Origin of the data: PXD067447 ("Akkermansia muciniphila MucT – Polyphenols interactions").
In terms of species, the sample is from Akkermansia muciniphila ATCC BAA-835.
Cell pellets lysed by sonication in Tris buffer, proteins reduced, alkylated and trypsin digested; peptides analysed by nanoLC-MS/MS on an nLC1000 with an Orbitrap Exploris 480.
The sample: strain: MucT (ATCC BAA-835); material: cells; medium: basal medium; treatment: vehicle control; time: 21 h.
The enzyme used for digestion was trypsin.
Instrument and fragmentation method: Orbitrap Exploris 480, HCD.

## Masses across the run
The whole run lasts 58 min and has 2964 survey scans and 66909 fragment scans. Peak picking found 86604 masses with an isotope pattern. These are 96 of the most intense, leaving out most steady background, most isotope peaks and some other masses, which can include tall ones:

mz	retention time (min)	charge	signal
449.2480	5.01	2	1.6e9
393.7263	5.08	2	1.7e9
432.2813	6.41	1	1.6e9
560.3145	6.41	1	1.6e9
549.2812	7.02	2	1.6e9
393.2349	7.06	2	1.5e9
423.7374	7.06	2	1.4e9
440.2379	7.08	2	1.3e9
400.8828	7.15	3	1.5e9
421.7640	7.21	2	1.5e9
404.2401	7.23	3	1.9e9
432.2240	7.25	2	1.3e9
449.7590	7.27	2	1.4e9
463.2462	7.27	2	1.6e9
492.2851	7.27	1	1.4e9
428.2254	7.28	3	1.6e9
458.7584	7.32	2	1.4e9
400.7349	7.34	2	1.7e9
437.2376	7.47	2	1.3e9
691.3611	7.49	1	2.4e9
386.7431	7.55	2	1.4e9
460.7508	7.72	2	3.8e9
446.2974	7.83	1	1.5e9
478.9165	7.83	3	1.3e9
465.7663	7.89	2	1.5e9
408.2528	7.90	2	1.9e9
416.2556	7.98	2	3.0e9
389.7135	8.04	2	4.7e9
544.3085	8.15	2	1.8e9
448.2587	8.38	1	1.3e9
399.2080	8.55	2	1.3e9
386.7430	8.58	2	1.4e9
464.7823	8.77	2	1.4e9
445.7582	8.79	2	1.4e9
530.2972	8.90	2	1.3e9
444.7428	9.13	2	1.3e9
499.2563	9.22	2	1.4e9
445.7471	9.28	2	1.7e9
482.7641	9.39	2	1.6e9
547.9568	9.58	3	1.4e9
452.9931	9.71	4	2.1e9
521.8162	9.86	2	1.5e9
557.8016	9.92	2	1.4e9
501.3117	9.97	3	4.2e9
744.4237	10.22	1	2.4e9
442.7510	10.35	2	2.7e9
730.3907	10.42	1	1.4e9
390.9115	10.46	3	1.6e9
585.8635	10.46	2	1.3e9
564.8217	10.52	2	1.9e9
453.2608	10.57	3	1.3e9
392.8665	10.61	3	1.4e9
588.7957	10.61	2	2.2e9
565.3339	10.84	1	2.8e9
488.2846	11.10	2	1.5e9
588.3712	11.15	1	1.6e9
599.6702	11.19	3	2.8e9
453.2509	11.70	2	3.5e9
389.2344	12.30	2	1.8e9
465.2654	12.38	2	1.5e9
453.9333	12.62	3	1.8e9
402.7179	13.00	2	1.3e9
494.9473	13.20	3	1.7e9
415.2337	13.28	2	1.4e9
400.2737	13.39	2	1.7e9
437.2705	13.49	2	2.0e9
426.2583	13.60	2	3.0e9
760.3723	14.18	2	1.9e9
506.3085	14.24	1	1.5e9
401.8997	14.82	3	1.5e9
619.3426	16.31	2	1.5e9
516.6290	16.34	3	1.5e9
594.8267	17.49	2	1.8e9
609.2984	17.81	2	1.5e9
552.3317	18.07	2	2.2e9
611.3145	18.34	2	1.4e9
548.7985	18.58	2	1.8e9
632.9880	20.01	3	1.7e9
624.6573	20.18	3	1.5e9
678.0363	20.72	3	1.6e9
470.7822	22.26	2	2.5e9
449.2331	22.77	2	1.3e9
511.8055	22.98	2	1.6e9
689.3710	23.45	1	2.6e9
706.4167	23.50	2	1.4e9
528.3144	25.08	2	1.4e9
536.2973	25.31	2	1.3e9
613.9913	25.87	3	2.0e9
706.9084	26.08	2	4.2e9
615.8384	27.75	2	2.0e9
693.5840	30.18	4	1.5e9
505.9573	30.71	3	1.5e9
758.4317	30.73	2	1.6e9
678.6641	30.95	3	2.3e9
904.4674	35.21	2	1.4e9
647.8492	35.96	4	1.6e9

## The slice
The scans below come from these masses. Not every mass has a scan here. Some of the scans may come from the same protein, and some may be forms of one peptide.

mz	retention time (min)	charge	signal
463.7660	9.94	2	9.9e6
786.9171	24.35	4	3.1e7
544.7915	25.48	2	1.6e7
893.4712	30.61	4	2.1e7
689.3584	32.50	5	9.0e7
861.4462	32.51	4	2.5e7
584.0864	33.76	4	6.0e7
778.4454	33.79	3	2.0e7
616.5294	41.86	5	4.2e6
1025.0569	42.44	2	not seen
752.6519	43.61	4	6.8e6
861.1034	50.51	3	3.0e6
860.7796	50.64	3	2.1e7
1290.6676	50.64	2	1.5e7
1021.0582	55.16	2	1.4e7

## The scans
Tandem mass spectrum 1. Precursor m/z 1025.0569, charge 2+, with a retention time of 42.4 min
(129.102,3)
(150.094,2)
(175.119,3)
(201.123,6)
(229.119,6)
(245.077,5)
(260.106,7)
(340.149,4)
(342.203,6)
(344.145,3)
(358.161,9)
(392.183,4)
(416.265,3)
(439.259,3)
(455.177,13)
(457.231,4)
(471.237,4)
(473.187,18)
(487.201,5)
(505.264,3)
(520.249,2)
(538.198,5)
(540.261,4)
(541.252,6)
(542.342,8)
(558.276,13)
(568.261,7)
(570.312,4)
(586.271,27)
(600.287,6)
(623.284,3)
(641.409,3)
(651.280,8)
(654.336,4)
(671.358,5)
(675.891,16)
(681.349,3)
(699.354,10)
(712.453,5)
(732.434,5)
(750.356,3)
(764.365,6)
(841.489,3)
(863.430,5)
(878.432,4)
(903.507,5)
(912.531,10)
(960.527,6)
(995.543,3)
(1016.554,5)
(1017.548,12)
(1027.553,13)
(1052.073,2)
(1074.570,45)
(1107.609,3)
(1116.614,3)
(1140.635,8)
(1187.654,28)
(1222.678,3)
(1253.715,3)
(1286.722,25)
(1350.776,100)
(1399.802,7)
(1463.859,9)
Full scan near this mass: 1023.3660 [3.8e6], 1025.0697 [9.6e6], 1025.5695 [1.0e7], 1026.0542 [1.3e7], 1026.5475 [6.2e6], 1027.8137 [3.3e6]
Identified fragments: 542.34 is y5, 641.41 is y6 +V, 712.45 is y7 +A, 841.49 is y8 +E, 912.53 is y9 +A, 1027.55 is y10 +D, 1140.64 is y11 +L, 1253.72 is y12 +L, 1350.78 is y13 +P, 675.89 is y13++, 1463.86 is y14 +L, 732.43 is y14++, 229.12 is b2 +EV, 358.16 is b3 +E, 473.19 is b4 +D, 586.27 is b5 +L, 699.35 is b6 +L, 129.10 is y1-H2O, 340.15 is b3-H2O, 455.18 is b4-H2O, 568.26 is b5-H2O, 681.35 is b6-H2O, 201.12 is a2, 558.28 is a5, 671.36 is a6, 1016.55 is precursor-NH3++, 245.08 is internal-ED, 342.20 is internal-DLL, 344.15 is internal-VED, 457.23 is internal-VEDL
Call: EVEDLLPLLDAEAVAARPK (0.90)
Protein: Transcription termination/antitermination protein NusG (nusG, B2UQY7)
Probable co-eluting peptide: MQYDLIVIGGGPAGYVGAIR/2 at m/z 1025.55, with 175.12 is y1, 260.11 is b2, 416.27 is y4, 538.20 is b4, 651.28 is b5, 764.37 is b6, 863.43 is b7, 903.51 is y9, 960.53 is y10, 1017.55 is y11, 1074.57 is y12, 1187.65 is y13, 1286.72 is y14, 1399.80 is y15

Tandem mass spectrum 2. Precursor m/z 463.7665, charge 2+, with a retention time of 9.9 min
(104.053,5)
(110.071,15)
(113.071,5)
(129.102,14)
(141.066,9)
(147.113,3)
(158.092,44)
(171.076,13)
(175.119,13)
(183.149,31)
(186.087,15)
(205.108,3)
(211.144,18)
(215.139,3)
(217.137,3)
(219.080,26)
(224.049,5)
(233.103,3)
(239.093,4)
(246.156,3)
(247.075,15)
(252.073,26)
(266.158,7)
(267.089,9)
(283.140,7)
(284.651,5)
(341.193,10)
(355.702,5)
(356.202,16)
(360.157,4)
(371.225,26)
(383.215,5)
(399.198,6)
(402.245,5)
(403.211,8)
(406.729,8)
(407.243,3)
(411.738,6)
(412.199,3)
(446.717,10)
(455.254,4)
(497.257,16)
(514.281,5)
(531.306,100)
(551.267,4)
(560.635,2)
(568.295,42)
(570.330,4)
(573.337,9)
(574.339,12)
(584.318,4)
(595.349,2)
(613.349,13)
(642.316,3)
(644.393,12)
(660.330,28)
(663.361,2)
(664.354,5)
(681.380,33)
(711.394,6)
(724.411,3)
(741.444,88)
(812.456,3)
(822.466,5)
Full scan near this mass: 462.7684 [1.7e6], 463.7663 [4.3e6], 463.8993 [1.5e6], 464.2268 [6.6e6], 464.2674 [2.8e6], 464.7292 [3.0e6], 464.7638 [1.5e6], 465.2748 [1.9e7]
Identified fragments: 147.11 is y1 +K, 531.31 is y4 +PMR, 266.16 is y4++, 644.39 is y5 +L, 741.44 is y6 +P, 371.23 is y6++, 186.09 is b2 +NA, 283.14 is b3 +P, 129.10 is y1-H2O, 514.28 is y4-NH3, 724.41 is y6-NH3, 158.09 is a2, 455.25 is precursor-NH3++, 104.05 is imm(M)
Call: NAPLPMRK (0.99)
Protein: Transcription termination/antitermination protein NusG (nusG, B2UQY7)
Probable co-eluting peptide: DMLANHAR/2 at m/z 464.23, with 175.12 is y1, 246.16 is y2, 247.08 is b2, 360.16 is b3, 383.22 is y3, 497.26 is y4, 568.30 is y5, 681.38 is y6

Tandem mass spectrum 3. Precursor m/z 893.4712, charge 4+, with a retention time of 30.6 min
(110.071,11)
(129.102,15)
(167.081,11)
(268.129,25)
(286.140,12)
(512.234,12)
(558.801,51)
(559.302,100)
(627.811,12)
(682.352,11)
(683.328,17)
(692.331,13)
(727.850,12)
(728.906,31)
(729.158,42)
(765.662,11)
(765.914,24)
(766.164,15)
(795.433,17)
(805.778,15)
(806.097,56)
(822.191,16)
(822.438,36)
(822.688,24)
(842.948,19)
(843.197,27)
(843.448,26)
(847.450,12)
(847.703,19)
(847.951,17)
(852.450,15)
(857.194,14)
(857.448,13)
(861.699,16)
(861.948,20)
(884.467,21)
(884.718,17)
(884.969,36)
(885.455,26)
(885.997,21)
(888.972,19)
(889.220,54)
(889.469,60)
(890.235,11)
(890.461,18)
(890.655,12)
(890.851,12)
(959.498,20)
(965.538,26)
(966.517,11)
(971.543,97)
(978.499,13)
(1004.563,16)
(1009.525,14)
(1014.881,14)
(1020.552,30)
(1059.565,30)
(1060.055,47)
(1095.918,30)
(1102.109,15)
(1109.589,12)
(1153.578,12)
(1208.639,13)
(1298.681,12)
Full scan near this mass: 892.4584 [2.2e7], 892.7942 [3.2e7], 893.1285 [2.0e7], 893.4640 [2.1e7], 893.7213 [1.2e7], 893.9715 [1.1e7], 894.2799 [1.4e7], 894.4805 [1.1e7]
Identified fragments: 886.00 is y15++, 1020.55 is y25+++, 1095.92 is y27+++ +PE, 822.19 is y27++++, 847.45 is y28++++ +T, 286.14 is b3 +PST, 512.23 is b5 +PE, 129.10 is y1-H2O, 167.08 is b2-H2O, 268.13 is b3-H2O, 888.97 is precursor-H2O++++, 889.22 is precursor-NH3++++, 110.07 is imm(H), 822.44 is y27++++ isotope, 822.69 is y27++++ 2nd isotope, 847.70 is y28++++ isotope, 847.95 is y28++++ 2nd isotope, 889.47 is precursor-NH3++++ isotope
Call: PSTPEPHEQWYVLHVLSGQENSVRDRIIRK (0.60)
Protein: Transcription termination/antitermination protein NusG (nusG, B2UQY7), if the peptide is right

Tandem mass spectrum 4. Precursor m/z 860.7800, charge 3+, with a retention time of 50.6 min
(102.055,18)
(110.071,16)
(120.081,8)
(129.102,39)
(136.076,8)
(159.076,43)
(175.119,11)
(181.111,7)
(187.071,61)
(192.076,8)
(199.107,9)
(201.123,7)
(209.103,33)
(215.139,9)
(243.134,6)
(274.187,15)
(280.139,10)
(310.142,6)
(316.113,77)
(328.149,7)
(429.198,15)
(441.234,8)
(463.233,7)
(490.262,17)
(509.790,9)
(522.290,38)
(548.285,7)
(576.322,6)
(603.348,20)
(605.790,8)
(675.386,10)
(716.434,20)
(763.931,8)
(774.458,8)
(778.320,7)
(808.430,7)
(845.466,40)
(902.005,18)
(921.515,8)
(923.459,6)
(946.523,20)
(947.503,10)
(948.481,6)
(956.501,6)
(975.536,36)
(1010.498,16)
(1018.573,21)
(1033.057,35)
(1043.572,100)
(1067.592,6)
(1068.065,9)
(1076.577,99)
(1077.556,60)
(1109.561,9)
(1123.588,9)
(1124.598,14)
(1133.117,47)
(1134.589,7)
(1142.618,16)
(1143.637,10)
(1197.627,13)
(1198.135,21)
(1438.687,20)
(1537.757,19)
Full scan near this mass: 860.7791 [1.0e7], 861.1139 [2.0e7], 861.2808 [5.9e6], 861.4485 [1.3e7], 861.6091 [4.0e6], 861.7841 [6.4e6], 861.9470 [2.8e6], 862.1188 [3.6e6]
Identified fragments: 175.12 is y1 +R, 274.19 is y2 +V, 490.26 is y4 +SE, 603.35 is y5 +I, 716.43 is y6 +L, 845.47 is y7 +E, 946.52 is y8 +T, 1043.57 is y9 +P, 522.29 is y9++, 763.93 is y13++, 902.01 is y15++ +IY, 975.54 is y16++ +F, 1033.06 is y17++ +D, 1076.58 is y18++ +S, 1133.12 is y19++ +L, 1197.63 is y20++ +E, 187.07 is b2 +DA, 316.11 is b3 +E, 429.20 is b4 +L, 778.32 is b7 +SDF, 605.79 is b10++ +IYR, 1438.69 is b12 +VE, 1537.76 is b13 +V, 1068.07 is y18-NH3++, 1124.60 is y19-NH3++, 159.08 is a2, 199.11 is internal-PT, 201.12 is internal-LS, 215.14 is internal-EL-CO, 243.13 is internal-EL, 310.14 is internal-PTE-H2O, 328.15 is internal-PTE, 441.23 is internal-PTEL, 548.29 is internal-YRVE, 102.06 is imm(E), 120.08 is imm(F), 136.08 is imm(Y), 1198.14 is y20++ isotope
Call: DAELSDFIYRVEVPTELISEVR (0.99)
Protein: Transcription termination/antitermination protein NusG (nusG, B2UQY7)

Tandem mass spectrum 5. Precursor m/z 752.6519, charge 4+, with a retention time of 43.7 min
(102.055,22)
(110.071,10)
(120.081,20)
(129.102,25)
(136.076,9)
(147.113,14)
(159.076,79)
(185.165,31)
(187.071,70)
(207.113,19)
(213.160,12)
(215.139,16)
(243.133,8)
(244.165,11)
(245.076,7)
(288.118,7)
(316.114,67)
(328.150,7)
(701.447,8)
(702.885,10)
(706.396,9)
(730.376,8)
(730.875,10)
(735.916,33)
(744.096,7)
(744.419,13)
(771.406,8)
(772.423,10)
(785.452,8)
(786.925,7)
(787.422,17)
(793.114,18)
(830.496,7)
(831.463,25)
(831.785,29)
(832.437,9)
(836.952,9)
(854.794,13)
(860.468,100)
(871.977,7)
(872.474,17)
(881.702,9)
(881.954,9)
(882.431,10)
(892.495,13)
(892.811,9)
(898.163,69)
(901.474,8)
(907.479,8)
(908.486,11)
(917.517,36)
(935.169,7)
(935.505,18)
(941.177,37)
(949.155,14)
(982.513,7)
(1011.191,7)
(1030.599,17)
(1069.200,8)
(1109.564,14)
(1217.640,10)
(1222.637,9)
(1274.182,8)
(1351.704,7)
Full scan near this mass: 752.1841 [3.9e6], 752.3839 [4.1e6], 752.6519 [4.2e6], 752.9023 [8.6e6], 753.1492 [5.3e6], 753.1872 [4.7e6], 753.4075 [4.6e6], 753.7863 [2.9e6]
Relative to scan 4, the neutral mass is about 427.26 Da heavier. Recurring here: that scan's b2 and b3. Shifted by that mass, divided by the ion's charge: scan 4's y2 to 701.45 (y6 here), y4 to 917.52 (y8 here), y5 to 1030.60 (y9 here), y9++ to 735.92 (y13++ here).
Identified fragments: 147.11 is y1 +K, 701.45 is y6, 917.52 is y8 +SE, 1030.60 is y9 +I, 735.92 is y13++, 785.45 is y14++ +V, 706.40 is y18+++, 744.10 is y19+++ +I, 793.11 is y20+++ +F, 831.46 is y21+++ +D, 860.47 is y22+++ +S, 898.16 is y23+++ +L, 941.18 is y24+++ +E, 187.07 is b2 +DA, 316.11 is b3 +E, 129.10 is y1-H2O, 159.08 is a2, 288.12 is a3, 215.14 is internal-EL-CO, 243.13 is internal-EL, 328.15 is internal-PTE, 102.06 is imm(E), 120.08 is imm(F), 136.08 is imm(Y)
Call: DAELSDFIYRVEVPTELISEVRNGKK (0.99)
Protein: Transcription termination/antitermination protein NusG (nusG, B2UQY7)

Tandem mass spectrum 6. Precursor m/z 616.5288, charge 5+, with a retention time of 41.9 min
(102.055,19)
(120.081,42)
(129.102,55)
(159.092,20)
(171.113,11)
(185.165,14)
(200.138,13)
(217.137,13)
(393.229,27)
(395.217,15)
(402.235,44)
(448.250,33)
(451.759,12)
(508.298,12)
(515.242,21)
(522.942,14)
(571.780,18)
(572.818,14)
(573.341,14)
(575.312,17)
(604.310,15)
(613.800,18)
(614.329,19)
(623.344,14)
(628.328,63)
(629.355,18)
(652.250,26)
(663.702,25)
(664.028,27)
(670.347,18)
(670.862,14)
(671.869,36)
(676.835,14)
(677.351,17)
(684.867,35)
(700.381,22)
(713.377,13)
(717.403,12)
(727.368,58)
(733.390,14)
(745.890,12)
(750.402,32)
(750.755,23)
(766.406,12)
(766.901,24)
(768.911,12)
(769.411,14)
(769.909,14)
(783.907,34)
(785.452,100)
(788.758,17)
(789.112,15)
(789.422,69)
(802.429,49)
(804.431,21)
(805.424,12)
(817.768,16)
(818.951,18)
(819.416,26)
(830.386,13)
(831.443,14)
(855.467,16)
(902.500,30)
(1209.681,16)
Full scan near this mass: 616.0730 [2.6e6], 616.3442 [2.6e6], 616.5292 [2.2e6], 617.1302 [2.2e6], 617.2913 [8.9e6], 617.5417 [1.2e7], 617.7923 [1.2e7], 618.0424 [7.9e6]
Identified fragments: 573.34 is y5, 789.42 is y7 +SE, 395.22 is y7++, 902.50 is y8 +I, 451.76 is y8++, 508.30 is y9++ +L, 572.82 is y10++ +E, 623.34 is y11++ +T, 671.87 is y12++ +P, 448.25 is y12+++, 663.70 is y17+++, 750.40 is y19+++ +FI, 788.76 is y20+++ +D, 817.77 is y21+++ +S, 855.47 is y22+++ +L, 200.14 is b2 +AK, 515.24 is b5 +DAE, 628.33 is b6 +L, 830.39 is b8 +SD, 819.42 is b14++, 129.10 is y1-H2O, 614.33 is y11-H2O++, 745.89 is b13-H2O++, 102.06 is imm(E), 120.08 is imm(F)
Call: AKDAELSDFIYRVEVPTELISEVRNGK (0.99)
Protein: Transcription termination/antitermination protein NusG (nusG, B2UQY7)

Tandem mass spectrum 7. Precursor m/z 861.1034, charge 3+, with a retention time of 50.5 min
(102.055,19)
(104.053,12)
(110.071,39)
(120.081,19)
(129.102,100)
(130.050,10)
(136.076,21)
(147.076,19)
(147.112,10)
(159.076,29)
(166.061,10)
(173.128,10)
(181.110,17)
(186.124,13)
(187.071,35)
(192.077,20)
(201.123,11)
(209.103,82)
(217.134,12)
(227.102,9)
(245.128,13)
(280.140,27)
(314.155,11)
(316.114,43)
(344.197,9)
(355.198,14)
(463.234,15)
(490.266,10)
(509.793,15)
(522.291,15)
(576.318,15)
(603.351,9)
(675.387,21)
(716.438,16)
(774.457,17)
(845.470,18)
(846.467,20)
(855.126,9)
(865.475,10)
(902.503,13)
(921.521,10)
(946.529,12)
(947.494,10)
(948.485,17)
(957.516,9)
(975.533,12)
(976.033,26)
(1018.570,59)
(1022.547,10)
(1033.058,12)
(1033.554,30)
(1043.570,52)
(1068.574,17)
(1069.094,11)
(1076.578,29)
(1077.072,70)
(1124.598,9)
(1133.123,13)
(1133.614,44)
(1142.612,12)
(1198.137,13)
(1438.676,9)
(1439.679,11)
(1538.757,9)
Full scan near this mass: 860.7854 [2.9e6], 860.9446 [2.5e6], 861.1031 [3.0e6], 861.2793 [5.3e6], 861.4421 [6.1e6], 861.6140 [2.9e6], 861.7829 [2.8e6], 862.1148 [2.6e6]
Identified fragments: no ion series assigned
Call: unidentified

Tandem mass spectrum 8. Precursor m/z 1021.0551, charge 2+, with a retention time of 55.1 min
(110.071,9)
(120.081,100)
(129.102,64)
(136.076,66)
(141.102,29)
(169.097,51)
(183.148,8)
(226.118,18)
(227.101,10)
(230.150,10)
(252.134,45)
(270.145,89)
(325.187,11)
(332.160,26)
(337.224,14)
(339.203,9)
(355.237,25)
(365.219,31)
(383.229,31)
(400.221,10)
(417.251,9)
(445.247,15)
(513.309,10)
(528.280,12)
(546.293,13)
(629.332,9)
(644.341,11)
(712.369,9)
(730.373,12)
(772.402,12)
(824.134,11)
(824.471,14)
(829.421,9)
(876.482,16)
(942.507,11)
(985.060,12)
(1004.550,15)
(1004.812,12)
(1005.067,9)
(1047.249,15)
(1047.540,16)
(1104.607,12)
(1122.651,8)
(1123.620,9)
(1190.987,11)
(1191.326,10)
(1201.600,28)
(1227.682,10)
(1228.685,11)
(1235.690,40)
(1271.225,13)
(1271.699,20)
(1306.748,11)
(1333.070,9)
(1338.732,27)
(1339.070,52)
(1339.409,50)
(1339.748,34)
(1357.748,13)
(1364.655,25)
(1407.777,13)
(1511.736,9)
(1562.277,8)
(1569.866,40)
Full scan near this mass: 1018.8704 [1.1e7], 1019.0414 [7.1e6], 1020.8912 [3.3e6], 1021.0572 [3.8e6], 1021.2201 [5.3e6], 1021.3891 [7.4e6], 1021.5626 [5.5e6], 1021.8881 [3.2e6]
Identified fragments: no ion series assigned
Call: unidentified

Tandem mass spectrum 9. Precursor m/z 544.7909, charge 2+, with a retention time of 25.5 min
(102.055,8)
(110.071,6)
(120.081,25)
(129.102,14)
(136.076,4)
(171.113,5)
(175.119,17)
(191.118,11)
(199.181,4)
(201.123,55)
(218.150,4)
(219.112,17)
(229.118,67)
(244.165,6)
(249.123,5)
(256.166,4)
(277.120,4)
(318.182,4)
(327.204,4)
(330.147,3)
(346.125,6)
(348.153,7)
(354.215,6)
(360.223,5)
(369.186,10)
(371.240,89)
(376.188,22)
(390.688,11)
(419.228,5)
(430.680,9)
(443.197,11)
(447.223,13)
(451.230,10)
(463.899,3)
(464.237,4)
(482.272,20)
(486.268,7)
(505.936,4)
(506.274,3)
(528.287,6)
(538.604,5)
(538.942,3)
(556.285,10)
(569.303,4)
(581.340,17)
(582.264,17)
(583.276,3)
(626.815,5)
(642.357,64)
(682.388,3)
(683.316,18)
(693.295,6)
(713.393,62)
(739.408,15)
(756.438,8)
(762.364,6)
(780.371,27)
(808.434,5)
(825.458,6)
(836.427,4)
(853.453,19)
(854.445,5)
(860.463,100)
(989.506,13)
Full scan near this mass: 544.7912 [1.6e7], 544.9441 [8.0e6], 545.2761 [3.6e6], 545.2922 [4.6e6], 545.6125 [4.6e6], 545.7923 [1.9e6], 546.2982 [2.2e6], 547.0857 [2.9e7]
Identified fragments: 175.12 is y1 +R, 371.24 is y3 +PV, 486.27 is y4 +D, 642.36 is y6 +VG, 713.39 is y7 +A, 860.46 is y8 +F, 989.51 is y9 +E, 229.12 is b2 +VE, 376.19 is b3 +F, 447.22 is b4 +A, 354.22 is y3-NH3, 528.29 is b5-H2O, 201.12 is a2, 419.23 is a4, 171.11 is internal-AV, 191.12 is internal-FA-CO, 219.11 is internal-FA, 249.12 is internal-EF-CO, 277.12 is internal-EF, 318.18 is internal-FAV, 330.15 is internal-EFA-H2O, 348.15 is internal-EFA, 102.06 is imm(E), 120.08 is imm(F)
Call: VEFAVGDPVR (0.99)
Protein: Transcription termination/antitermination protein NusG (nusG, B2UQY7)
Probable co-eluting peptide: RPDLVTGNPTMFER/3 at m/z 544.94, with 369.19 is b3, 451.23 is y3, 482.27 is b4, 581.34 is b5, 682.39 is b6, 683.32 is y5, 739.41 is b7, 780.37 is y6, 853.45 is b8

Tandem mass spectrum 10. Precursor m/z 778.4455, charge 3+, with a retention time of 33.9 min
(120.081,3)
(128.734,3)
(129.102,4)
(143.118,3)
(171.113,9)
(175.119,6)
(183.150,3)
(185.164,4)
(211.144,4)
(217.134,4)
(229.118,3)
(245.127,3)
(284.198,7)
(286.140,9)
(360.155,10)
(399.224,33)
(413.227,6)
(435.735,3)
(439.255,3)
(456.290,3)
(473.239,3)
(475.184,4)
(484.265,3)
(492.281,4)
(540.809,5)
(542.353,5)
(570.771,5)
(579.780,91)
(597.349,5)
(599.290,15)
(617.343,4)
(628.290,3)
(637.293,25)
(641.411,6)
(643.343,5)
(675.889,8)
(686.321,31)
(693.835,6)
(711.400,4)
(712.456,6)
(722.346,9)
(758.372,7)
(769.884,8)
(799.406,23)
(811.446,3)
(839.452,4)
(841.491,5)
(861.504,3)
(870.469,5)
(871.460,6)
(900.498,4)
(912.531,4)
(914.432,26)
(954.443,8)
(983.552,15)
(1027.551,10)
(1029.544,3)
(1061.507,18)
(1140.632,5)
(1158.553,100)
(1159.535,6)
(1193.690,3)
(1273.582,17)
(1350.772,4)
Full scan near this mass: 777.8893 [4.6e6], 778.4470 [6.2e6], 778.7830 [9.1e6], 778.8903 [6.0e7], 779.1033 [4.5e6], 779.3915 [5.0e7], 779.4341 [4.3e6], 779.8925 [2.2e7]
Relative to scan 1, the neutral mass is about 284.22 Da heavier. Recurring here: that scan's y6, y7, y8, y9, y10, y11, y13 and y13++. Moved by the same mass: that scan's b5 to 870.47 (b7 here), b6 to 983.55 (b8 here).
Identified fragments: 641.41 is y6, 712.46 is y7 +A, 841.49 is y8 +E, 912.53 is y9 +A, 1027.55 is y10 +D, 1140.63 is y11 +L, 1350.77 is y13 +PL, 675.89 is y13++, 870.47 is b7, 435.74 is b7++, 983.55 is b8 +L, 492.28 is b8++, 540.81 is b9++ +P, 1193.69 is b10 +L, 597.35 is b10++, 711.40 is b12++ +LD, 811.45 is b14++ +AE, 129.10 is y1-H2O
Call: KREVEDLLPLLDAEAVAARPK (0.90)
Protein: Transcription termination/antitermination protein NusG (nusG, B2UQY7)
Probable co-eluting peptide: LGLDPFDLSGETHR/2 at m/z 778.89, with 171.11 is b2, 175.12 is y1, 284.20 is b3, 399.22 is b4, 413.23 is y3, 599.29 is y5, 643.34 is b6, 686.32 is y6, 758.37 is b7, 799.41 is y7, 871.46 is b8, 914.43 is y8, 1061.51 is y9, 1158.55 is y10, 1273.58 is y11

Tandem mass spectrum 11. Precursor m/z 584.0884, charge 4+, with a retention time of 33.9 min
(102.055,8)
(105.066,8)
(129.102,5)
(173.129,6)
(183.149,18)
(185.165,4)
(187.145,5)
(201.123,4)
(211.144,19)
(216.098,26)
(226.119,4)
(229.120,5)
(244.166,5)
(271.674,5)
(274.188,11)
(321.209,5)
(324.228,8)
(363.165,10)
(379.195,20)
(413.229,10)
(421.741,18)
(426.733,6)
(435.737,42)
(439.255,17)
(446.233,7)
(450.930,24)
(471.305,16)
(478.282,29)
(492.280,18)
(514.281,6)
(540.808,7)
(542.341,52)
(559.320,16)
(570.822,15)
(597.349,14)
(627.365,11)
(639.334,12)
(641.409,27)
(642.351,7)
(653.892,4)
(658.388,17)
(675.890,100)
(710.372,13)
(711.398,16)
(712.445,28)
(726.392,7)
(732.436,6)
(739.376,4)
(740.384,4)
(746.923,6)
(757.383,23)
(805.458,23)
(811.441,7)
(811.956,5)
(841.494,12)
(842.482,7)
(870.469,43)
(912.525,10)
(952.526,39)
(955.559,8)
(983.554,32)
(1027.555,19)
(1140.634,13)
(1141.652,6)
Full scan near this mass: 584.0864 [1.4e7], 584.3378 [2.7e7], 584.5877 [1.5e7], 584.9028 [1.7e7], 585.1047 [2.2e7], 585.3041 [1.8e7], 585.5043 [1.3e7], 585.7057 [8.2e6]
The same neutral mass as scan 10, in a different charge state and at about the same time. The peaks in common include that scan's b14++, y6, y7, y8, y9, y10, y11 and y13++.
Identified fragments: 244.17 is y2 +PK, 471.31 is y4 +AR, 542.34 is y5 +A, 271.67 is y5++, 641.41 is y6 +V, 321.21 is y6++, 712.45 is y7 +A, 841.49 is y8 +E, 912.53 is y9 +A, 1027.56 is y10 +D, 514.28 is y10++, 1140.63 is y11 +L, 570.82 is y11++, 627.37 is y12++ +L, 675.89 is y13++ +P, 450.93 is y13+++, 732.44 is y14++ +L, 642.35 is b5, 757.38 is b6 +D, 379.20 is b6++, 870.47 is b7 +L, 435.74 is b7++, 983.55 is b8 +L, 492.28 is b8++, 540.81 is b9++ +P, 597.35 is b10++ +L, 653.89 is b11++ +L, 711.40 is b12++ +D, 746.92 is b13++ +A, 811.44 is b14++ +E, 129.10 is y1-H2O, 739.38 is b6-H2O, 426.73 is b7-H2O++, 955.56 is a8, 183.15 is internal-LP-CO, 201.12 is internal-EV-CO, 211.14 is internal-LP, 229.12 is internal-EV, 324.23 is internal-LLP, 439.26 is internal-DLLP, 639.33 is internal-PLLDAE, 102.06 is imm(E)
Call: KREVEDLLPLLDAEAVAARPK (0.99)
Protein: Transcription termination/antitermination protein NusG (nusG, B2UQY7)
Probable co-eluting peptide: SQFFVIGDVR/2 at m/z 584.31, with 216.10 is b2, 274.19 is y2, 363.17 is b3, 446.23 is y4, 559.32 is y5, 658.39 is y6, 805.46 is y7, 952.53 is y8

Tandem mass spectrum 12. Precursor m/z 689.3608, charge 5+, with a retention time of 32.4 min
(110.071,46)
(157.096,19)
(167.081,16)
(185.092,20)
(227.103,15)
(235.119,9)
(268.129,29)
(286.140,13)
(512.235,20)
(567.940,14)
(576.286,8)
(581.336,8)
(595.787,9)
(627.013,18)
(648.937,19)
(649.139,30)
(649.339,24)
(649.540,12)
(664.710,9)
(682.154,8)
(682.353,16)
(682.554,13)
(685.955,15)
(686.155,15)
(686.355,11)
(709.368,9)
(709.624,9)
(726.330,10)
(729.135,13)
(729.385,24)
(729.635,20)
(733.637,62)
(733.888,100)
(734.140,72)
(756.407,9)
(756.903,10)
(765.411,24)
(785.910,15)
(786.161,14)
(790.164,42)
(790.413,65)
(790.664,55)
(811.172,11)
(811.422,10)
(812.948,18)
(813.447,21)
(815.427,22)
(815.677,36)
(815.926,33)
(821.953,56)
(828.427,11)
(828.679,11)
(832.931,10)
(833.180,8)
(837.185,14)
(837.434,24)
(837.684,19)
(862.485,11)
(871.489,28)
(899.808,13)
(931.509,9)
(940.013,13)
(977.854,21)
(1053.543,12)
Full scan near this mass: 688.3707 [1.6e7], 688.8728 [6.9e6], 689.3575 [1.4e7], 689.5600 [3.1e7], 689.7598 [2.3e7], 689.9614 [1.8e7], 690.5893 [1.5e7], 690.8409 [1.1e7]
Identified fragments: 765.41 is y13++, 821.95 is y14++ +L, 871.49 is y15++ +V, 940.01 is y16++ +H, 627.01 is y16+++, 664.71 is y17+++ +L, 899.81 is y22+++, 977.85 is y24+++ +PH, 185.09 is b2 +PS, 286.14 is b3 +T, 512.24 is b5 +PE, 726.33 is b12++, 567.94 is b14+++ +LH, 756.41 is y13-H2O++, 756.90 is y13-NH3++, 812.95 is y14-H2O++, 813.45 is y14-NH3++, 862.49 is y15-H2O++, 931.51 is y16-NH3++, 167.08 is b2-H2O, 268.13 is b3-H2O, 157.10 is a2, 685.96 is precursor-NH3^5, 110.07 is imm(H), 686.16 is precursor-NH3^5 isotope, 686.36 is precursor-NH3^5 2nd isotope
Call: PSTPEPHEQWYVLHVLSGQENSVRDRIIR (0.90)
Protein: Transcription termination/antitermination protein NusG (nusG, B2UQY7)

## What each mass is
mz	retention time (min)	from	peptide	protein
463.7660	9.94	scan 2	NAPLPMRK	nusG
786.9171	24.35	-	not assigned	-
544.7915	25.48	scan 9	VEFAVGDPVR	nusG
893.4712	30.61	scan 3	PSTPEPHEQWYVLHVLSGQENSVRDRIIRK (uncertain)	nusG, if the peptide is right
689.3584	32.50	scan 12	PSTPEPHEQWYVLHVLSGQENSVRDRIIR	nusG
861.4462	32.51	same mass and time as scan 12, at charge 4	PSTPEPHEQWYVLHVLSGQENSVRDRIIR	nusG
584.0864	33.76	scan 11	KREVEDLLPLLDAEAVAARPK	nusG
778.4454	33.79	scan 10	KREVEDLLPLLDAEAVAARPK	nusG
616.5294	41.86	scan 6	AKDAELSDFIYRVEVPTELISEVRNGK	nusG
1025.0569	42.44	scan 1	EVEDLLPLLDAEAVAARPK	nusG
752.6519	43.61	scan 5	DAELSDFIYRVEVPTELISEVRNGKK	nusG
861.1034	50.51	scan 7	not assigned	-
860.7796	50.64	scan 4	DAELSDFIYRVEVPTELISEVR	nusG
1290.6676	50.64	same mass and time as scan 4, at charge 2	DAELSDFIYRVEVPTELISEVR	nusG
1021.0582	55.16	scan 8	not assigned	-

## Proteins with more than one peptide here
- Scans 1, 2, 4, 5, 6, 9, 10, 11 and 12: 8 peptides of Transcription termination/antitermination protein NusG (nusG, B2UQY7). These scans cover residues 2-30, 32-59 and 106-143 of its 189 residues. Scan 3 may belong here too.